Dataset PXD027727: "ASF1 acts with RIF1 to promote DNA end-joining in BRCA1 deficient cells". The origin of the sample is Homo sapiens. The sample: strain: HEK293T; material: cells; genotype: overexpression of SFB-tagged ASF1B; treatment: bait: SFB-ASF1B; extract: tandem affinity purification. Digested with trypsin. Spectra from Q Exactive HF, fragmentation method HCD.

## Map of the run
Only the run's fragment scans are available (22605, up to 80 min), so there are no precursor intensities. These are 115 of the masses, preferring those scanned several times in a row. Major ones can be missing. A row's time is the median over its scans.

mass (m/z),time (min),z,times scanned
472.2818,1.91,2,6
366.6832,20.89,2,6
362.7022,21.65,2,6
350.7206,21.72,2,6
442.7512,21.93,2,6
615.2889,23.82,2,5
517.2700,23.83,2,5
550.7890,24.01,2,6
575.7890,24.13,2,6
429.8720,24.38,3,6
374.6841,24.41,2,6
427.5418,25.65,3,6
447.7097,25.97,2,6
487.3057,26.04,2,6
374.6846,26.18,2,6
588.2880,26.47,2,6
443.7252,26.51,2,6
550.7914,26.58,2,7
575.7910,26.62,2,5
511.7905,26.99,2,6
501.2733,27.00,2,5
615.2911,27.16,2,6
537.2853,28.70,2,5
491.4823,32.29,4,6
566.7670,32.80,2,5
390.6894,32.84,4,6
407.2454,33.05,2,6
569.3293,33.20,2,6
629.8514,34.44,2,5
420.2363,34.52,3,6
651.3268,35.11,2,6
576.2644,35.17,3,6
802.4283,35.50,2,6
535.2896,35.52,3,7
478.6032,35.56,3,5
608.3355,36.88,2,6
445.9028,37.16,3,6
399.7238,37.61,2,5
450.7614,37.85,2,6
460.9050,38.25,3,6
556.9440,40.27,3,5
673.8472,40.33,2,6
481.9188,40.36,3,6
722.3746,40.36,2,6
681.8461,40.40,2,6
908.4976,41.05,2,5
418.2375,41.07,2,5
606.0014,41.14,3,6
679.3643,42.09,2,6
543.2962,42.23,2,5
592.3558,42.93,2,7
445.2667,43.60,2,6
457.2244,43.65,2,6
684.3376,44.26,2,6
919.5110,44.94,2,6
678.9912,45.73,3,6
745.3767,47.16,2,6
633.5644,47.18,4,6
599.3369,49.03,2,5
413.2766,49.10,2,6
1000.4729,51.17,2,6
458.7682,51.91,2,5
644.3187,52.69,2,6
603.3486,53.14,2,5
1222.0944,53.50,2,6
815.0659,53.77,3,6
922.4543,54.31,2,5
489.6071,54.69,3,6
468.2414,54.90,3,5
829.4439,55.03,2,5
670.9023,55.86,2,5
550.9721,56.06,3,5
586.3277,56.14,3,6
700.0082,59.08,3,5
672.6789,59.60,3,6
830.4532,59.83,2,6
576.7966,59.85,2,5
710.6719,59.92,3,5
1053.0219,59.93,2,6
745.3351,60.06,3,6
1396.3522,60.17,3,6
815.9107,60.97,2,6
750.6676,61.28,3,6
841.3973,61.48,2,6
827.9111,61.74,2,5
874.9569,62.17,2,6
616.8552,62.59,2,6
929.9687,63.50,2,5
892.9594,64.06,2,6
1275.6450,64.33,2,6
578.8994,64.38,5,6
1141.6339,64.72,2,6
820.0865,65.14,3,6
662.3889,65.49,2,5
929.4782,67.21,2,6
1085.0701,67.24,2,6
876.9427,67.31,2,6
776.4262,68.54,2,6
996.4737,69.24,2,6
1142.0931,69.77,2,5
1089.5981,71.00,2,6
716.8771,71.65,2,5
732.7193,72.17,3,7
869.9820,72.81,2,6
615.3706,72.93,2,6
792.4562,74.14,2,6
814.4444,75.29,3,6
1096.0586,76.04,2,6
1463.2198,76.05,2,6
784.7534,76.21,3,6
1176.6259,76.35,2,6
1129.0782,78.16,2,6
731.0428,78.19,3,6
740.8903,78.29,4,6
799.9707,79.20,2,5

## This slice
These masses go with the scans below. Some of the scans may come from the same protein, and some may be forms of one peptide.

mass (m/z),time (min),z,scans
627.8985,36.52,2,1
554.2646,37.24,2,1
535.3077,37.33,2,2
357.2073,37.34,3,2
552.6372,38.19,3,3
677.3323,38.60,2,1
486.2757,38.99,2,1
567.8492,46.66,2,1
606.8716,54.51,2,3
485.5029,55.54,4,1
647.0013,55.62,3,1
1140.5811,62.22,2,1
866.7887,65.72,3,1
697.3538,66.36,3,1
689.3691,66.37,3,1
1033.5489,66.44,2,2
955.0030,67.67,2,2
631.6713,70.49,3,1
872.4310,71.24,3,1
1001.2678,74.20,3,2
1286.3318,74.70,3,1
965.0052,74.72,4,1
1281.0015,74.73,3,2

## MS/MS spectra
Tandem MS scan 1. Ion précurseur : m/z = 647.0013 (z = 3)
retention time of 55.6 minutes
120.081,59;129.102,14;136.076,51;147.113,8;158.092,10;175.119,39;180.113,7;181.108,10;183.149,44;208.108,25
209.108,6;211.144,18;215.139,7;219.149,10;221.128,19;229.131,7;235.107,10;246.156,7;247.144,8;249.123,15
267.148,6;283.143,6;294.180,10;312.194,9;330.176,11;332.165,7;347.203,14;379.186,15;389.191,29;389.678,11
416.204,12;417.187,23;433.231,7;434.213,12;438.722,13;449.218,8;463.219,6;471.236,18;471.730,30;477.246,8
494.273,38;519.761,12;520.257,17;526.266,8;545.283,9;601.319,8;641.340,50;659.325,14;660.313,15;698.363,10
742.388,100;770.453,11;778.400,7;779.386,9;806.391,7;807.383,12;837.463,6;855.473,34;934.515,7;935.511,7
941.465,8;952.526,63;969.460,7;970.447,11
Peak assignments: {"y6": 742.39, "y8": 952.53, "imm(F)": 120.08, "imm(Y)": 136.08, "y5": 641.34, "internal PL-CO": 183.15, "y1": 175.12, "y4": 494.27, "y7": 855.47, "b2-H2O": 208.11, "b4-NH3": 417.19, "internal TF-CO": 221.13, "internal PL": 211.14, "internal TF": 249.12, "b6-NH3": 660.31, "y3": 347.20, "b6-H2O": 659.33, "b4-H2O": 416.20, "b4": 434.21, "b7-NH3": 807.38, "y3-NH3": 330.18, "b8-NH3": 970.45, "y1-NH3": 158.09, "internal PLT-H2O": 294.18, "internal PLT": 312.19, "b5-NH3": 545.28, "y4-NH3": 477.25, "y2-NH3": 229.13, "y2": 246.16, "b8-H2O": 969.46, "b7-H2O": 806.39, "internal LT": 215.14, "y8-H2O+i": 935.51, "y8-H2O": 934.52, "y7-H2O": 837.46}
Best hit: QPAHKDFYPLTFFTAR
Estimated probability: 99%
Protein: Probable helicase with zinc finger domain (HELZ, P42694)

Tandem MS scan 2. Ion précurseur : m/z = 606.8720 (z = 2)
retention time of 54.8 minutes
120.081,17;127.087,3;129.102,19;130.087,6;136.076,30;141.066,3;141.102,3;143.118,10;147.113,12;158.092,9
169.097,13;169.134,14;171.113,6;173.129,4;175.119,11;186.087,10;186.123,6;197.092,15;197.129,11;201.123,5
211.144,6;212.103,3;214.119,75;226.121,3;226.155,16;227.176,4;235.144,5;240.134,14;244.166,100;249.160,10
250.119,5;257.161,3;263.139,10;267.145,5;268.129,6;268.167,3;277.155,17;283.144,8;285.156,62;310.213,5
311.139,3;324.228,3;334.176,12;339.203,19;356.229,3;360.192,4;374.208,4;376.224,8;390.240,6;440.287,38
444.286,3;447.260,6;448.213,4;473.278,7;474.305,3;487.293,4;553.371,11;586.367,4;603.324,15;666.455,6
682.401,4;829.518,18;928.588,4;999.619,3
Peak assignments: {"y2": 244.17, "b2": 214.12, "b3": 285.16, "y4": 440.29, "imm(Y)": 136.08, "y1-H2O": 129.10, "y7": 829.52, "internal YL": 277.16, "y2-H2O": 226.16, "b2-NH3": 197.09, "internal PV-CO": 169.13, "y1": 147.11, "internal AVY": 334.18, "internal PV": 197.13, "y5": 553.37, "internal YL-CO": 249.16, "internal VY": 263.14, "internal NA": 186.09, "internal AV-CO": 143.12, "internal NA-CO": 158.09, "internal VYL": 376.22, "internal AV": 171.11, "y1-NH3": 130.09, "y6": 666.46, "a2": 186.12, "internal YLL": 390.24, "internal LP": 211.14, "internal AVYL": 447.26, "b3-NH3": 268.13, "b3-H2O": 267.15, "internal LPV": 310.21, "internal VY-CO": 235.14, "y8": 928.59, "internal YLLP": 487.29, "internal LL": 227.18, "y9": 999.62, "internal LLP": 324.23, "a3": 257.16}
Best hit: VNAVYLLPVPK
Estimated probability: 99%
Protein: Probable helicase with zinc finger domain (HELZ, P42694)

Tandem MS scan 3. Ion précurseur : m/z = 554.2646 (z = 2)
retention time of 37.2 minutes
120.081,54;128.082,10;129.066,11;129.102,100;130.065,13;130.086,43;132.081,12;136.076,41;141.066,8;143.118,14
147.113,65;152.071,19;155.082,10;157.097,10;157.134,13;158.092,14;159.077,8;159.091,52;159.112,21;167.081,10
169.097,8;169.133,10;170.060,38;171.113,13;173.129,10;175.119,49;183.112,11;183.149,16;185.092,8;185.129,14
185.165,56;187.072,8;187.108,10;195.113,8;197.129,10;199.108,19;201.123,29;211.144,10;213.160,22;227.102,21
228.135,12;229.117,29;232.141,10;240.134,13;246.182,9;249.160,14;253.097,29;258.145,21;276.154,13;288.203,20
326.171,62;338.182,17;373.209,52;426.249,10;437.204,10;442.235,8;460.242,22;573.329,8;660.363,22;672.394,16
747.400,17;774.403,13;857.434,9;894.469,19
Peak assignments: {"y1-H2O": 129.10, "y1": 147.11, "y3": 373.21, "imm(W)": 159.09, "y1-NH3": 130.09, "y6": 660.36, "y4": 460.24, "y2-H2O": 258.15, "y2": 276.15, "y7": 774.40, "y5": 573.33, "y4-H2O": 442.24}
Best hit: WM[Oxidation]NSLSPEK
Estimated probability: 99%
Protein: Probable helicase with zinc finger domain (HELZ, P42694)

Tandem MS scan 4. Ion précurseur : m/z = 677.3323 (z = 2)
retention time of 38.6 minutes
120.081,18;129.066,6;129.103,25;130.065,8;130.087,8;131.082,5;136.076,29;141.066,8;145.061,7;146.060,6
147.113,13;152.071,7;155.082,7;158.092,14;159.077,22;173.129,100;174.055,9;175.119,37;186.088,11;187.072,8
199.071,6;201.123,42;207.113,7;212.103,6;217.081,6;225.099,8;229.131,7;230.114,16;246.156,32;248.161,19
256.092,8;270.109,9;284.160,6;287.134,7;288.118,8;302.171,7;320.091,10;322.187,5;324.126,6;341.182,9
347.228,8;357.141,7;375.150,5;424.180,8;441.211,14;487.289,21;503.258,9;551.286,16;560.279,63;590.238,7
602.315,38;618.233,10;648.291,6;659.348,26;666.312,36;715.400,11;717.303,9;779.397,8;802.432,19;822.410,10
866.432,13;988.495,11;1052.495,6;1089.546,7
Peak assignments: {"a2": 173.13, "b2": 201.12, "y6-CH4SO": 602.32, "y6": 666.31, "y1-H2O": 129.10, "y5-CH4SO": 487.29, "y2": 248.16, "y8-CH4SO": 802.43, "y5": 551.29, "y8": 866.43, "y1": 147.11, "y7-CH4SO": 715.40, "y10-CH4SO": 988.50, "internal N[Deamidated]GM[Oxidation]": 320.09, "internal TGE-H2O": 270.11, "b4-H2O": 341.18, "y1-NH3": 130.09, "y7": 779.40, "internal TGE": 288.12, "y3": 347.23, "y11-CH4SO": 1089.55, "b3": 302.17, "b3-H2O": 284.16, "y10": 1052.50, "internal TGES": 375.15}
Best hit: SLTGESLN[Deamidated]GM[Oxidation]VTK
Estimated probability: 99%
Protein: Probable helicase with zinc finger domain (HELZ, P42694)

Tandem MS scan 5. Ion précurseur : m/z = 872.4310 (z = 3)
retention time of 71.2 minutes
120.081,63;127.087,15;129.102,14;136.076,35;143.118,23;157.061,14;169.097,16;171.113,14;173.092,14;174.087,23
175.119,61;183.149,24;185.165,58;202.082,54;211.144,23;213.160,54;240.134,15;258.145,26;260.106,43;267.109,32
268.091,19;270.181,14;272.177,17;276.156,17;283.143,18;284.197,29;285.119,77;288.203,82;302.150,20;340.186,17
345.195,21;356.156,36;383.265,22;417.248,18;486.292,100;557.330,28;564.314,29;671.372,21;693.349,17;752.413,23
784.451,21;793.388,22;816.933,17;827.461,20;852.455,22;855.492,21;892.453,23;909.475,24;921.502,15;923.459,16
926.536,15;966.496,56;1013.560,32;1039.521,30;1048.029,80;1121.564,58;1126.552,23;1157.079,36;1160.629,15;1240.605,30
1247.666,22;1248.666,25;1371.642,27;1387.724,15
Peak assignments: {"y2": 288.20, "y17^2": 1048.03, "b3-H2O": 285.12, "imm(F)": 120.08, "y1": 175.12, "y18^2": 1121.56, "y16^2": 966.50, "b2": 202.08, "b4-H2O": 356.16, "y19^2": 1157.08, "imm(Y)": 136.08, "y17-NH3^2": 1039.52, "y15^2": 909.48, "a2": 174.09, "y12^2": 752.41, "y14^2": 852.46, "y3": 417.25, "y13^2": 816.93, "y11-NH3": 1387.72, "internal TA": 173.09}
Best hit: NSTAFYNNAEVFEVVERVEELR
Estimated probability: 99%
Protein: Probable helicase with zinc finger domain (HELZ, P42694)
Likely also present: LVLGLSFSAALNAPIEK (2+), giving b2 213.16, y2 276.16, b4 383.27, y4 486.29, y5 557.33, y6 671.37, y8 855.49, y9 926.54, y10 1013.56, y11 1160.63, y12 1247.67

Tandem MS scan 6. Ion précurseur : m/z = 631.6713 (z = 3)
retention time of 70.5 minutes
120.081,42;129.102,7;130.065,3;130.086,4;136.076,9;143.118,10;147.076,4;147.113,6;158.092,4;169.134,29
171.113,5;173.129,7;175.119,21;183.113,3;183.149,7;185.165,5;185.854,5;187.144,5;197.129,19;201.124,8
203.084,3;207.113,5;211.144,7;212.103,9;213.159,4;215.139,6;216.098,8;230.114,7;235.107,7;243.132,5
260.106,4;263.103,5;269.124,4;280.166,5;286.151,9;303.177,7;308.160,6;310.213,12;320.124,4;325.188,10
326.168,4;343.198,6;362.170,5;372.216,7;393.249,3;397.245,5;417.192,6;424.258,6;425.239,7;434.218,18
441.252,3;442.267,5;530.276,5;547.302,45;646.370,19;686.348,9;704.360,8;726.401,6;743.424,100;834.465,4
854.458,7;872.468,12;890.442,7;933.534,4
Peak assignments: {"y6": 743.42, "y4": 547.30, "imm(F)": 120.08, "internal PV-CO": 169.13, "y1": 175.12, "internal PV": 197.13, "y5": 646.37, "y3": 434.22, "internal PVL": 310.21, "y7": 872.47, "b3-H2O": 325.19, "internal GL-CO": 143.12, "b2-H2O": 212.10, "b6-H2O": 686.35, "y2-NH3": 286.15, "b6": 704.36, "y6^2": 372.22, "internal FD-CO": 235.11, "b2": 230.11, "b8-H2O": 890.44, "y2": 303.18, "b4-NH3": 425.24, "y7-H2O": 854.46, "b4-H2O": 424.26, "y6-NH3": 726.40, "internal TI": 215.14, "b3": 343.20, "y3-NH3": 417.19, "internal FD": 263.10, "internal TI-CO": 187.14, "internal VFD": 362.17, "internal IV-CO": 185.17, "internal GL": 171.11, "b4": 442.27, "internal LE": 243.13, "y4-NH3": 530.28, "internal DFG": 320.12, "b3-NH3": 326.17, "y1-NH3": 158.09, "internal MQ": 260.11, "internal IV": 213.16, "internal PVLM": 441.25}
Best hit: QTIVFDFGLEPVLMQR
Estimated probability: 99%
Protein: Probable helicase with zinc finger domain (HELZ, P42694)

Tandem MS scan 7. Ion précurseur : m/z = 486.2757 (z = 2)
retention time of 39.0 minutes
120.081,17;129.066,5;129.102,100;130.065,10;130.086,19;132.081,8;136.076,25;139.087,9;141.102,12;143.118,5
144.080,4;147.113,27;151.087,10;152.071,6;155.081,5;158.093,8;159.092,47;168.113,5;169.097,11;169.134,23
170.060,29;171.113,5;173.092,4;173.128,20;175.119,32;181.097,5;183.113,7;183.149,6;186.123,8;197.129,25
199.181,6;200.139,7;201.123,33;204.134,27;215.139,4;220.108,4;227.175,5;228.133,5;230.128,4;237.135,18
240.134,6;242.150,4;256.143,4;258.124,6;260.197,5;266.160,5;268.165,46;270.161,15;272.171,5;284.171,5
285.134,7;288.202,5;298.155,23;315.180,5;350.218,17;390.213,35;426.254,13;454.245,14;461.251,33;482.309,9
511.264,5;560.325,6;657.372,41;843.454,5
Peak assignments: {"y1-H2O": 129.10, "imm(W)": 159.09, "internal PVA": 268.17, "y6": 657.37, "y3": 390.21, "y4": 461.25, "y1": 147.11, "y2": 204.13, "b2-NH3": 298.16, "y1-NH3": 130.09, "internal WPVA": 454.25, "y2-H2O": 186.12, "y5": 560.33, "b2": 315.18, "internal PVAWG": 511.26, "y7": 843.45}
Best hit: KWPVAWGK
Estimated probability: 99%
Protein: Probable helicase with zinc finger domain (HELZ, P42694)

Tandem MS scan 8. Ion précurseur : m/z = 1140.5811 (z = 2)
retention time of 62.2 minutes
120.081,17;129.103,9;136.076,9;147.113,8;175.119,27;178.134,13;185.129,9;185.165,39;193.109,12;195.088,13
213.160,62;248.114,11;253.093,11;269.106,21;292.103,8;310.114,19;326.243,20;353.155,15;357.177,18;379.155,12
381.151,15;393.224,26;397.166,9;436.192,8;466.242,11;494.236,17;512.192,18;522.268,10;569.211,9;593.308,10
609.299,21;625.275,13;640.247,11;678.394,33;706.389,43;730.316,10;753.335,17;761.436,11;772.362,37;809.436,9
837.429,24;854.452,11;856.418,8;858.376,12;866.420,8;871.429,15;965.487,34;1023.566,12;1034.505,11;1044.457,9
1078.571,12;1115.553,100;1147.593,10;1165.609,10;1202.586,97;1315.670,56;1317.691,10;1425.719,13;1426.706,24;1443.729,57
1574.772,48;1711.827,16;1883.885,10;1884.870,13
Peak assignments: {"y9": 1115.55, "y10": 1202.59, "b2": 213.16, "y12": 1443.73, "y11": 1315.67, "y13": 1574.77, "b7": 706.39, "a2": 185.17, "y6": 772.36, "b9": 965.49, "a7": 678.39, "y1": 175.12, "y3": 393.22, "y12-NH3": 1426.71, "b8": 837.43, "y5": 609.30, "internal HM": 269.11, "b3": 326.24, "internal GDH": 310.11, "internal DHMQ": 512.19, "internal LAGD": 357.18, "imm(F)": 120.08, "y14": 1711.83, "y7": 871.43, "internal AGDH": 381.15, "y12-H2O": 1425.72, "b10": 1078.57, "internal DH": 253.09, "y18^2": 1034.51, "b11-H2O": 1147.59, "y16": 1883.89, "b11": 1165.61, "y4": 522.27, "imm(Y)": 136.08, "internal HMQ": 397.17, "a8": 809.44, "internal LA": 185.13, "y14^2": 856.42}
Best hit: IVLAGDHMQLSPFVYSEFAR
Estimated probability: 99%
Protein: Probable helicase with zinc finger domain (HELZ, P42694)

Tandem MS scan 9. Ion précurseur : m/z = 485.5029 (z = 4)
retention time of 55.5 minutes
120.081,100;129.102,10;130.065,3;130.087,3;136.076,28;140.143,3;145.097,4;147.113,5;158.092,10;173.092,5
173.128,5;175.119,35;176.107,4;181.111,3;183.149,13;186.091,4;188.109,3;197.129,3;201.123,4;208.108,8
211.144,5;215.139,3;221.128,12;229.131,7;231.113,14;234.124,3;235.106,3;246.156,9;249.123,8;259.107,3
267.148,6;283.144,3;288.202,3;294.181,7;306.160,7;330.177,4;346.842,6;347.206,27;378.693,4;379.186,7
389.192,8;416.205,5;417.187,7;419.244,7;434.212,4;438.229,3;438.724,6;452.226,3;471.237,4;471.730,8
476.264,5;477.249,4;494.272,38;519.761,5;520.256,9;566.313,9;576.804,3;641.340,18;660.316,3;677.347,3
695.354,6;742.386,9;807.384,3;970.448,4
The same neutral mass as scan 1, at another charge and at about the same time. The peaks in common include that scan's b4, y1, y2, y3, y4, y5 and y6.
Peak assignments: {"imm(F)": 120.08, "y4": 494.27, "y1": 175.12, "imm(Y)": 136.08, "y3": 347.21, "y5": 641.34, "internal TF-H2O": 231.11, "internal PL-CO": 183.15, "internal TF-CO": 221.13, "y1-NH3": 158.09, "y6": 742.39, "y2": 246.16, "internal TF": 249.12, "b2-H2O": 208.11, "y2-NH3": 229.13, "b4-NH3": 417.19, "internal PL": 211.14, "internal TA": 173.09, "y4-H2O": 476.26, "b4-H2O": 416.21, "y4-NH3": 477.25, "internal TA-CO": 145.10, "y3-NH3": 330.18, "b8-NH3": 970.45, "b4": 434.21, "internal LT": 215.14, "internal LT-H2O": 197.13, "internal AHKD": 452.23, "b6": 677.35, "b5^3": 188.11, "b7-NH3": 807.38, "b6-NH3": 660.32}
Best hit: QPAHKDFYPLTFFTAR
Estimated probability: 99%
Protein: Probable helicase with zinc finger domain (HELZ, P42694)

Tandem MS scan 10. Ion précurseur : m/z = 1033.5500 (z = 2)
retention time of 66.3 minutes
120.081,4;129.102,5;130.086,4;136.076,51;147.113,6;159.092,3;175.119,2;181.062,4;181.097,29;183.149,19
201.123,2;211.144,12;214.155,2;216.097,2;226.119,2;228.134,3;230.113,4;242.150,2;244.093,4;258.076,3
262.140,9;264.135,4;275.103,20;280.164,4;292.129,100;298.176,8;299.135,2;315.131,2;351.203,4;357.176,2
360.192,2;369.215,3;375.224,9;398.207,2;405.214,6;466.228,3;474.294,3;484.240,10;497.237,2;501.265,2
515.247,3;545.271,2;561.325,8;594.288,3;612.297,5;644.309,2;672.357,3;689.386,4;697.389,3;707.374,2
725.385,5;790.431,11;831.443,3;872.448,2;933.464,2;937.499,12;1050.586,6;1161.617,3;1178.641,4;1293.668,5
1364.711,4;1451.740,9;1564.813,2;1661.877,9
Peak assignments: {"b2": 292.13, "imm(Y)": 136.08, "b2-NH3": 275.10, "internal IP-CO": 183.15, "internal IP": 211.14, "y8": 937.50, "y7": 790.43, "internal PLSAD": 484.24, "y3": 375.22, "y15": 1661.88, "y2": 262.14, "y13": 1451.74, "y5": 561.33, "internal PLS": 298.18, "b3": 405.21, "y1": 147.11, "y9": 1050.59, "y1-H2O": 129.10, "internal PLSADQ": 612.30, "y11": 1293.67, "y10": 1178.64, "internal PLS-H2O": 280.16, "a2": 264.14, "imm(F)": 120.08, "internal TQ": 230.11, "internal DQ": 244.09, "y6": 689.39, "y12": 1364.71, "y1-NH3": 130.09, "y4": 474.29, "y10-NH3": 1161.62, "y6-NH3": 672.36, "y15^2": 831.44, "internal PLSA": 369.22, "internal LS": 201.12, "internal QS": 216.10, "y14": 1564.81, "internal QI": 242.15, "internal DQL": 357.18, "internal ADQ": 315.13, "internal QI-CO": 214.16}
Best hit: YQIPLSADQLFTQSVLDK
Estimated probability: 99%
Protein: Probable helicase with zinc finger domain (HELZ, P42694)

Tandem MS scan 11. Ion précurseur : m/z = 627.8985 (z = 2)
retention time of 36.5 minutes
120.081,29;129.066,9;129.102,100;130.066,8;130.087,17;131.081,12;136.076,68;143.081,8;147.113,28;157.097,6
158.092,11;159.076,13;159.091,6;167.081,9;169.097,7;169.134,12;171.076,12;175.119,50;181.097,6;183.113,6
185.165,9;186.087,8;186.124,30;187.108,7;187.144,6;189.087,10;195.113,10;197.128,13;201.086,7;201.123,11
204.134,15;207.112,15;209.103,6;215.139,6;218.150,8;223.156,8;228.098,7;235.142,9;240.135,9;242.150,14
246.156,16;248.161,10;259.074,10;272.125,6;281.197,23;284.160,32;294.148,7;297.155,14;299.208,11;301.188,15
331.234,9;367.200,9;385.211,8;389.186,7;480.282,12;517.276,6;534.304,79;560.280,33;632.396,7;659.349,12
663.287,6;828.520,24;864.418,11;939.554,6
Peak assignments: {"y1-H2O": 129.10, "b2": 186.12, "y1": 147.11, "y8": 828.52, "b3-H2O": 281.20, "y1-NH3": 130.09, "y2-NH3": 201.12, "b3": 299.21, "y3": 331.23, "y2": 218.15, "b2-NH3": 169.10, "y6": 632.40, "y9-NH3": 939.55}
Best hit: GKLQPVSTILAK
Estimated probability: 99%
Protein: Probable helicase with zinc finger domain (HELZ, P42694)

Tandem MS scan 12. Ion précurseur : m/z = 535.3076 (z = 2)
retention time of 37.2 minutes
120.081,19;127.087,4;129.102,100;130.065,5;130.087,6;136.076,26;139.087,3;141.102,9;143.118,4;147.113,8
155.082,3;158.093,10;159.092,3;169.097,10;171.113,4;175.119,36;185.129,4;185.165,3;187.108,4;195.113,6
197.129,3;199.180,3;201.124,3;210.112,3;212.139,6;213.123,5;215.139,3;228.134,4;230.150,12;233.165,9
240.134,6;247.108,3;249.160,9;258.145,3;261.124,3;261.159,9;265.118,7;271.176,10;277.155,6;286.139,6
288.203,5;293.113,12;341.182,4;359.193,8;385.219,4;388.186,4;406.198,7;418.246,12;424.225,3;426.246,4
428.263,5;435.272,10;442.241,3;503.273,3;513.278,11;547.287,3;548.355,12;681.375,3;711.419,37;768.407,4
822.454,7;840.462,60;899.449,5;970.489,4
Peak assignments: {"y6": 840.46, "y5": 711.42, "y1": 175.12, "imm(Y)": 136.08, "imm(F)": 120.08, "internal EY": 293.11, "b2": 230.15, "y4": 548.36, "y3-NH3": 418.25, "y3": 435.27, "y1-NH3": 158.09, "y2-NH3": 271.18, "internal IF-CO": 233.17, "internal YI-CO": 249.16, "internal IF": 261.16, "b3": 359.19, "internal EYI": 406.20, "internal EY-CO": 265.12, "y6-H2O": 822.45, "internal YI": 277.16, "internal KE-H2O": 240.13, "b2-H2O": 212.14, "y2": 288.20, "b2-NH3": 213.12, "internal EYI-H2O": 388.19, "b3-H2O": 341.18, "internal KE": 258.15, "internal YIF": 424.23}
Best hit: TKEYIFLR
Estimated probability: 99%
Protein: Probable helicase with zinc finger domain (HELZ, P42694)

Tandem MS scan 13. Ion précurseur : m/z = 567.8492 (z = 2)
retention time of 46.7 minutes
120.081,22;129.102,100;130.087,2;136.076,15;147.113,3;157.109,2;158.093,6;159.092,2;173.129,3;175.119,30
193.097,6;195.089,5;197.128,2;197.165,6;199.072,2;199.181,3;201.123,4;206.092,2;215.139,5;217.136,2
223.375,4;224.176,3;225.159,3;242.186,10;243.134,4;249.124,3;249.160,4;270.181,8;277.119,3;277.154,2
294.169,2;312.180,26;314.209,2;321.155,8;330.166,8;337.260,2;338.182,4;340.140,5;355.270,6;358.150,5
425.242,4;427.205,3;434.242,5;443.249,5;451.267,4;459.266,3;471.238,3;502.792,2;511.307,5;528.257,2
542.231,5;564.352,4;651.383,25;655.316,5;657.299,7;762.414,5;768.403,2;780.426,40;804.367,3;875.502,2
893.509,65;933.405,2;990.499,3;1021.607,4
Peak assignments: {"y7": 893.51, "y6": 780.43, "y1": 175.12, "y5": 651.38, "imm(Y)": 136.08, "b2": 242.19, "internal IES": 330.17, "y2-NH3": 321.16, "y1-NH3": 158.09, "b3": 355.27, "y8^2": 511.31, "internal IESL": 443.25, "y6-H2O": 762.41, "internal IE-CO": 215.14, "y3-NH3": 434.24, "internal SL": 201.12, "y2": 338.18, "internal IE": 243.13, "y4": 564.35, "y3": 451.27, "y8": 1021.61, "internal LY-CO": 249.16, "internal SL-CO": 173.13, "b2-H2O": 224.18, "b2-NH3": 225.16, "internal SLL": 314.21, "b3-H2O": 337.26, "y8-NH3^2": 502.79, "y1-H2O": 157.11, "internal LY": 277.15, "y7-H2O": 875.50}
Best hit: IKIESLLYR
Estimated probability: 99%
Protein: Probable helicase with zinc finger domain (HELZ, P42694)

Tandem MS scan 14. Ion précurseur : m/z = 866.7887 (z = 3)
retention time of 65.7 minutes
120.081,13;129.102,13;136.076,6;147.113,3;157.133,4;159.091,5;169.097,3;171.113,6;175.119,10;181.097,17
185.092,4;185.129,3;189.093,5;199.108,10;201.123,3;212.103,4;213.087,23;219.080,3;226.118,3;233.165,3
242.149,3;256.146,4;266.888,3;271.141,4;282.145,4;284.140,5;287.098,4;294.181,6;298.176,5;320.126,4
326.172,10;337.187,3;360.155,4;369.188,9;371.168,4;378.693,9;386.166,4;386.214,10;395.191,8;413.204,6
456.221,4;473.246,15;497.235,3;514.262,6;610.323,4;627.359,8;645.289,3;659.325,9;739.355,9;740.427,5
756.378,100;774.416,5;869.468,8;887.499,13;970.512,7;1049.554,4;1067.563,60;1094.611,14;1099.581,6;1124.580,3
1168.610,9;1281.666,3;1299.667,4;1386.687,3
Peak assignments: {"y6": 756.38, "y9": 1067.56, "internal PD": 213.09, "internal TP-H2O": 181.10, "y4": 473.25, "b8": 887.50, "imm(F)": 120.08, "internal TP": 199.11, "internal PDI": 326.17, "y3": 386.21, "y1": 175.12, "y5": 659.33, "y10": 1168.61, "y3-NH3": 369.19, "y6^2": 378.69, "y6-NH3": 739.36, "y7": 869.47, "y8": 970.51, "internal TP-CO": 171.11, "b10": 1099.58, "internal PDIS": 413.20, "b7": 740.43, "imm(W)": 159.09, "internal PW": 284.14, "precursor^2": 1299.67, "y9-H2O": 1049.55, "internal DNGV": 386.17, "internal SP": 185.09, "internal NGV": 271.14, "b6-NH3": 610.32, "internal PWS": 371.17, "y4-NH3": 456.22, "internal FPD": 360.16, "internal PW-CO": 256.15, "internal SMT": 320.13, "internal DNG": 287.10, "internal PN": 212.10, "internal IS": 201.12, "y12": 1386.69, "internal PDISMT": 645.29, "internal SM": 219.08}
Best hit: IKDNGVLFPDISMTPTIPWSPNR
Estimated probability: 99%
Protein: Probable helicase with zinc finger domain (HELZ, P42694)

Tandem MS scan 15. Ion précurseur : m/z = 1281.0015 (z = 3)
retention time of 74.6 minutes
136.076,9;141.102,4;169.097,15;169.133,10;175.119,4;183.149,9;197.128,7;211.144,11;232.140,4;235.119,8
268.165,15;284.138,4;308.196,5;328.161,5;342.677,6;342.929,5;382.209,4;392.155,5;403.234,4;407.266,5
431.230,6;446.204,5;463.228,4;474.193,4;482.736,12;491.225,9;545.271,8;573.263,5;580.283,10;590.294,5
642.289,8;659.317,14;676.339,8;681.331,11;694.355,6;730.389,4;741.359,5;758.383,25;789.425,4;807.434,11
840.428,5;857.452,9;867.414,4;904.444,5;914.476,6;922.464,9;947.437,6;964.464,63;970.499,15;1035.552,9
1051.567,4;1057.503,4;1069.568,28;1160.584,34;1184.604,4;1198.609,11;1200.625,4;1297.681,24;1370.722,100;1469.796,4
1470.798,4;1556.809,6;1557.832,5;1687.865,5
Peak assignments: {"y12": 1370.72, "y8": 964.46, "y10": 1160.58, "b12": 1297.68, "internal VPA": 268.17, "internal PA": 169.10, "y8^2": 482.74, "b11": 1198.61, "y6": 681.33, "internal PL": 211.14, "internal VP-CO": 169.13, "y5": 580.28, "b9": 922.46, "internal PL-CO": 183.15, "imm(Y)": 136.08, "b10": 1035.55, "internal PH": 235.12, "internal PAVYGG": 545.27, "internal VP": 197.13, "y8-NH3": 947.44, "y14": 1556.81, "internal YVPA": 431.23, "internal YGGN": 392.16, "internal PLP": 308.20, "internal GGNV": 328.16, "internal VPLP": 407.27, "y15": 1687.87, "b4": 463.23, "y2": 232.14, "internal PW": 284.14, "y13+i": 1470.80, "y13": 1469.80, "internal PA-CO": 141.10, "y7": 867.41, "y1": 175.12}
Best hit: IDPHTGTSILYVPAVYGGNVVMSVPLPVPWTGYQGR
Estimated probability: 90%
Protein: Probable helicase with zinc finger domain (HELZ, P42694)

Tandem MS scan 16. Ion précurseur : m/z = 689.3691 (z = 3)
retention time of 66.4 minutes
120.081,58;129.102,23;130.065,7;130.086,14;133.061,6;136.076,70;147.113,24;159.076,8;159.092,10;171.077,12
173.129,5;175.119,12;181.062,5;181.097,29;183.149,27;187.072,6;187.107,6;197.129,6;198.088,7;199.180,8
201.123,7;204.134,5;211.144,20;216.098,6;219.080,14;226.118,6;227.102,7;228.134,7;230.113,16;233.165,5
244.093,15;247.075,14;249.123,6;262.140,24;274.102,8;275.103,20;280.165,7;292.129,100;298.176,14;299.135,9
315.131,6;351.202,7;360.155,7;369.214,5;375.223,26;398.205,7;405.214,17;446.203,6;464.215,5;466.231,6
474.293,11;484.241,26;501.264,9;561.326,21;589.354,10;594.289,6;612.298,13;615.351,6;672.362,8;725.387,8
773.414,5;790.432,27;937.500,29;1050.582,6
The same neutral mass as scan 10, at another charge and at about the same time. Recurring here: scan 10's y1, y2, y3, y4, y5, y7, y8 and y9.
Peak assignments: {"b2": 292.13, "imm(Y)": 136.08, "imm(F)": 120.08, "y8": 937.50, "y7": 790.43, "internal IP-CO": 183.15, "internal PLSAD": 484.24, "y3": 375.22, "y1": 147.11, "y2": 262.14, "y1-H2O": 129.10, "y5": 561.33, "b2-NH3": 275.10, "internal IP": 211.14, "b3": 405.21, "internal TQ": 230.11, "internal DQ": 244.09, "y1-NH3": 130.09, "internal PLS": 298.18, "internal PLSADQ": 612.30, "y4": 474.29, "y6-NH3": 672.36, "internal SAD": 274.10, "internal SA": 159.08, "internal LS": 201.12, "internal PLS-H2O": 280.17, "internal QS-H2O": 198.09, "internal AD": 187.07, "internal QS": 216.10, "internal SV": 187.11, "y9": 1050.58, "internal ADQ": 315.13, "internal FT": 249.12, "b5": 615.35, "b7": 773.41, "internal LS-CO": 173.13, "internal FTQS": 464.22, "internal PLSA": 369.21}
Best hit: YQIPLSADQLFTQSVLDK
Estimated probability: 99%
Protein: Probable helicase with zinc finger domain (HELZ, P42694)

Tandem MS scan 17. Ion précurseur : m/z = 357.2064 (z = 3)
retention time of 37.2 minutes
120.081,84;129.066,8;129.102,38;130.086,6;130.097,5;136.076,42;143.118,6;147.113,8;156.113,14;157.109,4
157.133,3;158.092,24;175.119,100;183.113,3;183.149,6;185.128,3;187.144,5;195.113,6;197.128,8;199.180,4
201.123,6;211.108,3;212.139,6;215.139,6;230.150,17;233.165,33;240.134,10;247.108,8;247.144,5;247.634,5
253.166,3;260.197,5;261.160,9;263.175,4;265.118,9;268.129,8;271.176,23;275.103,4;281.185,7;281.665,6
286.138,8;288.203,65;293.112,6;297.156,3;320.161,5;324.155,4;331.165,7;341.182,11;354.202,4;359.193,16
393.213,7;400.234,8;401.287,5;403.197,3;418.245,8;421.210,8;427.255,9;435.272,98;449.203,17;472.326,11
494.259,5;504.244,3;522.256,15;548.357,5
The same neutral mass as scan 12, at another charge and at about the same time. Shared peaks include that scan's b2, b3, y1, y2, y3 and y4.
Peak assignments: {"y1": 175.12, "y3": 435.27, "imm(F)": 120.08, "y2": 288.20, "imm(Y)": 136.08, "internal IF-CO": 233.17, "y1-NH3": 158.09, "y2-NH3": 271.18, "b2": 230.15, "b3": 359.19, "b4": 522.26, "b3-H2O": 341.18, "internal IF": 261.16, "internal EY-CO": 265.12, "y3-NH3": 418.25, "internal KEY": 421.21, "b2-H2O": 212.14, "internal EY": 293.11, "y4": 548.36, "a4": 494.26, "internal EY-H2O": 275.10, "y1-H2O": 157.11, "internal KEY-H2O": 403.20, "b4-H2O": 504.24}
Best hit: TKEYIFLR
Estimated probability: 99%
Protein: Probable helicase with zinc finger domain (HELZ, P42694)

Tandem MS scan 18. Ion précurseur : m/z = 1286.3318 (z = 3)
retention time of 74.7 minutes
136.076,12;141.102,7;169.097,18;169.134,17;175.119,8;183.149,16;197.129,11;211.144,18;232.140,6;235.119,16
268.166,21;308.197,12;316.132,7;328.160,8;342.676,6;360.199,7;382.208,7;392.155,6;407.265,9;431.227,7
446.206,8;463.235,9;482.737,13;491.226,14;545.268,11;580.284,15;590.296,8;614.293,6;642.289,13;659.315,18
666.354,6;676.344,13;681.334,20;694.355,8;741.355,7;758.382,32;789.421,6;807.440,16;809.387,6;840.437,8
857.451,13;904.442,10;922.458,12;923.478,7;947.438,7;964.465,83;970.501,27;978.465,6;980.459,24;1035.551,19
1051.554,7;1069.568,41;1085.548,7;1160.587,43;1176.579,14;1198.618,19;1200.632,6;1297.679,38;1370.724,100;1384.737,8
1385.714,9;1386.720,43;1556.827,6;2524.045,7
Against scan 15, this peptide measures about 15.99 Da heavier. Recurring here: that scan's y2, y5, y6, y8, y8^2, y10, y12 and y14.
Peak assignments: {"y12": 1370.72, "y8": 964.47, "y10": 1160.59, "b12": 1297.68, "internal VPA": 268.17, "y6": 681.33, "b11": 1198.62, "b10": 1035.55, "internal PA": 169.10, "internal PL": 211.14, "internal VP-CO": 169.13, "internal PH": 235.12, "internal PL-CO": 183.15, "y5": 580.28, "y8^2": 482.74, "imm(Y)": 136.08, "b9": 922.46, "internal PLP": 308.20, "internal VP": 197.13, "internal VPLP": 407.27, "b4": 463.24, "internal GGNV": 328.16, "y1": 175.12, "internal YVPA": 431.23, "internal PA-CO": 141.10, "y3": 360.20, "y8-NH3": 947.44, "y14": 1556.83, "y2": 232.14, "b8": 809.39, "internal YGGN": 392.16}
Best hit: IDPHTGTSILYVPAVYGGNVVM[Oxidation]SVPLPVPWTGYQGR
Estimated probability: 90%
Protein: Probable helicase with zinc finger domain (HELZ, P42694)

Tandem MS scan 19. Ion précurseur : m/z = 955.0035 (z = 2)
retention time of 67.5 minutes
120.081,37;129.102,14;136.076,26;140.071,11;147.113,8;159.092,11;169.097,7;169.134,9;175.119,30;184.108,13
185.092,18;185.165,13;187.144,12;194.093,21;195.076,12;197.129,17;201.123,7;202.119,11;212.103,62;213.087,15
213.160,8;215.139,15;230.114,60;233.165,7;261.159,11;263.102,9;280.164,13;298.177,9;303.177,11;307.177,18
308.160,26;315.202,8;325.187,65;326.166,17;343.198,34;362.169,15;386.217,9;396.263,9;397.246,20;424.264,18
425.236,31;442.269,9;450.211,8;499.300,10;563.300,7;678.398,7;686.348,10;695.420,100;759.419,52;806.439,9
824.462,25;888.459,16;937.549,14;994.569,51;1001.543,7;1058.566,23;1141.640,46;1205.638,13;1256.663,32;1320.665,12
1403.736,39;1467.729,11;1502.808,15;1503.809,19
Relative to scan 6, the neutral mass is about 16.00 Da heavier. Recurring here: scan 6's b2, b3, b4, y1 and y2. Moved by the same mass: scan 6's y3 to 450.21, y4 to 563.30, y6 to 759.42, y7 to 888.46.
Peak assignments: {"y6-CH4SO": 695.42, "b3-H2O": 325.19, "b2-H2O": 212.10, "b2": 230.11, "y6": 759.42, "y9-CH4SO": 994.57, "y10-CH4SO": 1141.64, "y12-CH4SO": 1403.74, "imm(F)": 120.08, "b3": 343.20, "y11-CH4SO": 1256.66, "b4-NH3": 425.24, "y1": 175.12, "y7-CH4SO": 824.46, "y9": 1058.57, "y13-CH4SO+i": 1503.81, "internal PV": 197.13, "y7": 888.46, "internal TI": 215.14, "y13-CH4SO": 1502.81, "internal VFD": 362.17, "b2-NH3": 213.09, "y8-CH4SO": 937.55, "y10": 1205.64, "internal IV-CO": 185.17, "y11": 1320.67, "internal TI-CO": 187.14, "y2": 303.18, "a2": 202.12, "y12": 1467.73, "b6-H2O": 686.35, "y4-CH4SO": 499.30, "b4": 442.27, "y3-CH4SO": 386.22, "internal PV-CO": 169.13, "internal FD": 263.10, "y3": 450.21, "a3": 315.20, "internal IV": 213.16, "y4": 563.30, "y8": 1001.54}
Best hit: QTIVFDFGLEPVLM[Oxidation]QR
Estimated probability: 99%
Protein: Probable helicase with zinc finger domain (HELZ, P42694)

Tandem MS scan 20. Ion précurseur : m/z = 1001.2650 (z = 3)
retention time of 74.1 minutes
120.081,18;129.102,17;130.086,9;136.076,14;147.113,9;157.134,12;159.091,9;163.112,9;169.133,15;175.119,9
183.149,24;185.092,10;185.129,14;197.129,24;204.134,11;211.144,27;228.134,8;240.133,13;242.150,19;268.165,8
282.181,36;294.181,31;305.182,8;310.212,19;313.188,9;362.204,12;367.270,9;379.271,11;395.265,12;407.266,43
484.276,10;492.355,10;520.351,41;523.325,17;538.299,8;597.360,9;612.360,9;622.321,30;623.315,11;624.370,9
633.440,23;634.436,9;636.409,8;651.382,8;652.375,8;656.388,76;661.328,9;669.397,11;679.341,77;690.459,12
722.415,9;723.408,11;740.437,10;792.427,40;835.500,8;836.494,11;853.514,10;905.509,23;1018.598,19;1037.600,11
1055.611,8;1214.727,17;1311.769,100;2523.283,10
Peak assignments: {"y13": 1311.77, "y7": 679.34, "y13^2": 656.39, "internal LPPV": 407.27, "internal PPVLI": 520.35, "y8": 792.43, "internal PLA": 282.18, "internal PPV": 294.18, "y6": 622.32, "internal PL": 211.14, "internal PV": 197.13, "internal PL-CO": 183.15, "y9": 905.51, "internal PVL": 310.21, "y10": 1018.60, "internal IQ": 242.15, "b2-H2O^2": 120.08, "internal PLAIQ": 523.33, "y12": 1214.73, "y1-H2O": 129.10, "internal PV-CO": 169.13, "imm(Y)": 136.08, "internal LA": 185.13, "b2-NH3": 240.13, "internal PLAI": 395.27, "y4": 362.20, "internal LA-CO": 157.13, "y2": 204.13, "b8-NH3": 836.49, "b6": 669.40, "b7-NH3": 723.41, "b10-H2O": 1037.60, "b3-NH3^2": 185.09, "b7": 740.44, "b8": 853.51, "internal AIQ": 313.19, "y1-NH3": 130.09, "y1": 147.11, "b12-H2O^2": 624.37, "y7-H2O": 661.33, "b7-H2O": 722.42, "b5-H2O": 538.30, "b10": 1055.61, "b6-H2O": 651.38, "y3": 305.18, "b8-H2O": 835.50, "internal IGP": 268.17, "internal PLAIQL": 636.41}
Best hit: QKEAVLAITTPLAIQLPPVLIIGPYGTGK
Estimated probability: 99%
Protein: Probable helicase with zinc finger domain (HELZ, P42694)

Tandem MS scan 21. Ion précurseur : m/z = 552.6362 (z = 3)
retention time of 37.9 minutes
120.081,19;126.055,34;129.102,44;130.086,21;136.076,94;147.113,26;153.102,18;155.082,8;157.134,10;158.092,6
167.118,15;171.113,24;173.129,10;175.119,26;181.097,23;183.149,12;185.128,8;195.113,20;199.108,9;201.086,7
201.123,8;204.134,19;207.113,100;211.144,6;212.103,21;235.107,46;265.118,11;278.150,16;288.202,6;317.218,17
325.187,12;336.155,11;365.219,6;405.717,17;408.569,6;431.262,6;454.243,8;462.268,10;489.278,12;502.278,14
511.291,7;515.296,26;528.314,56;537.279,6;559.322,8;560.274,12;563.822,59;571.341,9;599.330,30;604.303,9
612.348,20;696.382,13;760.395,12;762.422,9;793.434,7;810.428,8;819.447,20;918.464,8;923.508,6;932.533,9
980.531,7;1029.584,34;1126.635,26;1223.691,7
Peak assignments: {"a2": 207.11, "imm(Y)": 136.08, "y11^2": 563.82, "y5": 528.31, "b2": 235.11, "y1-H2O": 129.10, "y10": 1029.58, "internal PPLGPH": 599.33, "y10^2": 515.30, "y1": 147.11, "y11": 1126.64, "internal LG": 171.11, "internal TP-H2O": 181.10, "internal PN": 212.10, "y1-NH3": 130.09, "y8": 819.45, "y12^2": 612.35, "internal PP": 195.11, "y2": 204.13, "y3": 317.22, "internal PP-CO": 167.12, "internal PLGPH": 502.28, "internal PNL": 325.19, "internal PL-CO": 183.15, "internal YT": 265.12, "b3": 336.16, "internal PPPLG": 462.27, "y7": 762.42, "internal TP": 199.11, "y9": 932.53, "internal PPPPLG": 559.32, "internal GP": 155.08, "y12": 1223.69, "y5-NH3": 511.29, "internal PL": 211.14, "y4": 431.26, "internal PPLG": 365.22}
Best hit: AYTPPPPLGPHPNLGK
Estimated probability: 99%
Protein: Probable helicase with zinc finger domain (HELZ, P42694)

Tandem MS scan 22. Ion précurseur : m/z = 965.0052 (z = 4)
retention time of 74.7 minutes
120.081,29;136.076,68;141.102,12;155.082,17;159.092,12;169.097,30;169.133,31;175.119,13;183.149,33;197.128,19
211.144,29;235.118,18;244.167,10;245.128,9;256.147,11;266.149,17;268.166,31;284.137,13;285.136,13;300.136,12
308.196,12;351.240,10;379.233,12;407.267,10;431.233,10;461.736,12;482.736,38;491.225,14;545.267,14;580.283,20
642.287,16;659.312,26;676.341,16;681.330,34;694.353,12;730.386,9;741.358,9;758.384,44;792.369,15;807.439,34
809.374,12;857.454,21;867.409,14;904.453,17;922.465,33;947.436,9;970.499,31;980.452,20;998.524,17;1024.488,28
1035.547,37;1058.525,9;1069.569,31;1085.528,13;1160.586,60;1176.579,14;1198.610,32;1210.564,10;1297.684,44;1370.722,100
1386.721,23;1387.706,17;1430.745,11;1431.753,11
The same neutral mass as scan 18, at another charge and at about the same time. Shared peaks include scan 18's b11, b12, y1, y5, y6, y8^2, y10 and y12.
Peak assignments: {"y12": 1370.72, "imm(Y)": 136.08, "y10": 1160.59, "b12": 1297.68, "y8^2": 482.74, "b10": 1035.55, "y6": 681.33, "b9": 922.47, "b11": 1198.61, "internal VPA": 268.17, "y5": 580.28, "b9-H2O": 904.45, "y7": 867.41, "y1": 175.12, "b8": 809.37, "imm(W)": 159.09, "internal PLP": 308.20, "b9^2": 461.74, "internal VPLP": 407.27, "internal YVPA": 431.23, "y8-NH3": 947.44}
Best hit: IDPHTGTSILYVPAVYGGNVVM[Oxidation]SVPLPVPWTGYQGR
Estimated probability: 90%
Protein: Probable helicase with zinc finger domain (HELZ, P42694)

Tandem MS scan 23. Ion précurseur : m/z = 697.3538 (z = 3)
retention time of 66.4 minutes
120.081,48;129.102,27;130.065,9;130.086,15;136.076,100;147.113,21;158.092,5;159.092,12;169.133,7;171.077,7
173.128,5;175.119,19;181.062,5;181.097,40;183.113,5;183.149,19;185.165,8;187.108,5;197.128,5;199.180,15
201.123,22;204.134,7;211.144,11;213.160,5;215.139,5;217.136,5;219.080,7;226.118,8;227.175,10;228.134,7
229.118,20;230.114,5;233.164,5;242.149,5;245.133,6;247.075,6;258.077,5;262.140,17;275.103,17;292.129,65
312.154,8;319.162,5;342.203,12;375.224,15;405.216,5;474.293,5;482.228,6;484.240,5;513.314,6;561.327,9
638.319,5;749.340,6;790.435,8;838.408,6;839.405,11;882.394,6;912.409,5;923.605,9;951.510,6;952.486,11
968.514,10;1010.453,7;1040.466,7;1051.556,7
Against scan 16, the neutral mass is about 23.95 Da heavier. Shared peaks include that scan's b2, b3, y1, y2, y3, y4, y5 and y7.
Peak assignments: {"imm(Y)": 136.08, "b2": 292.13, "imm(F)": 120.08, "y1-H2O": 129.10, "internal LS": 201.12, "y1": 147.11, "internal LD": 229.12, "internal IP-CO": 183.15, "b2-NH3": 275.10, "y2": 262.14, "y1-NH3": 130.09, "y3": 375.22, "internal IP": 211.14, "y5": 561.33, "y7": 790.44, "internal VL-CO": 185.17, "b9": 1040.47, "internal TQ": 230.11, "internal LS-CO": 173.13, "internal VL": 213.16, "b3": 405.22, "b8": 912.41, "y4": 474.29, "internal LS-H2O": 183.11, "internal SV": 187.11, "internal QI": 242.15}
Best hit: YQIPLSADQLFTQSVLDK with an aluminium ion in place of three protons (+23.958 Da); the site is not settled
Estimated probability: 90%
Protein: Probable helicase with zinc finger domain (HELZ, P42694)

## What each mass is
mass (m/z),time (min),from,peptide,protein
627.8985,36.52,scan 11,GKLQPVSTILAK,HELZ
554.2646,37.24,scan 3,WM[Oxidation]NSLSPEK,HELZ
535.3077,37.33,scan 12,TKEYIFLR,HELZ
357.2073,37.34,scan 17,TKEYIFLR,HELZ
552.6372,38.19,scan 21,AYTPPPPLGPHPNLGK,HELZ
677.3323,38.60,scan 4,SLTGESLN[Deamidated]GM[Oxidation]VTK,HELZ
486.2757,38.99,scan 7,KWPVAWGK,HELZ
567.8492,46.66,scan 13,IKIESLLYR,HELZ
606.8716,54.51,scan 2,VNAVYLLPVPK,HELZ
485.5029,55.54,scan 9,QPAHKDFYPLTFFTAR,HELZ
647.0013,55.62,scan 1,QPAHKDFYPLTFFTAR,HELZ
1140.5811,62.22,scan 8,IVLAGDHMQLSPFVYSEFAR,HELZ
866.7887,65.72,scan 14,IKDNGVLFPDISMTPTIPWSPNR,HELZ
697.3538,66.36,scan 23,"YQIPLSADQLFTQSVLDK, carrying an aluminium ion in place of three protons (+23.958 Da) at an undetermined site",HELZ
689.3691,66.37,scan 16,YQIPLSADQLFTQSVLDK,HELZ
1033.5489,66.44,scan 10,YQIPLSADQLFTQSVLDK,HELZ
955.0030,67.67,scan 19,QTIVFDFGLEPVLM[Oxidation]QR,HELZ
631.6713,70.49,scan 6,QTIVFDFGLEPVLMQR,HELZ
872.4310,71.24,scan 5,NSTAFYNNAEVFEVVERVEELR,HELZ
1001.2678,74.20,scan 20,QKEAVLAITTPLAIQLPPVLIIGPYGTGK,HELZ
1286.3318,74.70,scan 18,IDPHTGTSILYVPAVYGGNVVM[Oxidation]SVPLPVPWTGYQGR,HELZ
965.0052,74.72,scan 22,IDPHTGTSILYVPAVYGGNVVM[Oxidation]SVPLPVPWTGYQGR,HELZ
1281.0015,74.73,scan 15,IDPHTGTSILYVPAVYGGNVVMSVPLPVPWTGYQGR,HELZ

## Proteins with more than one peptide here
- Scans 1, 2, 3, 4, 5, 6, 7, 8, 9, 10, 11, 12, 13, 14, 15, 16, 17, 18, 19, 20, 21, 22 and 23: 16 peptides of Probable helicase with zinc finger domain (HELZ, P42694). These scans cover residues 55-63, 106-130, 243-251, 363-378, 432-449, 531-541, 563-570, 610-632, 646-674, 817-836, 891-906, 914-935, 937-944, 1161-1176 and 1184-1219 of its 1942 residues.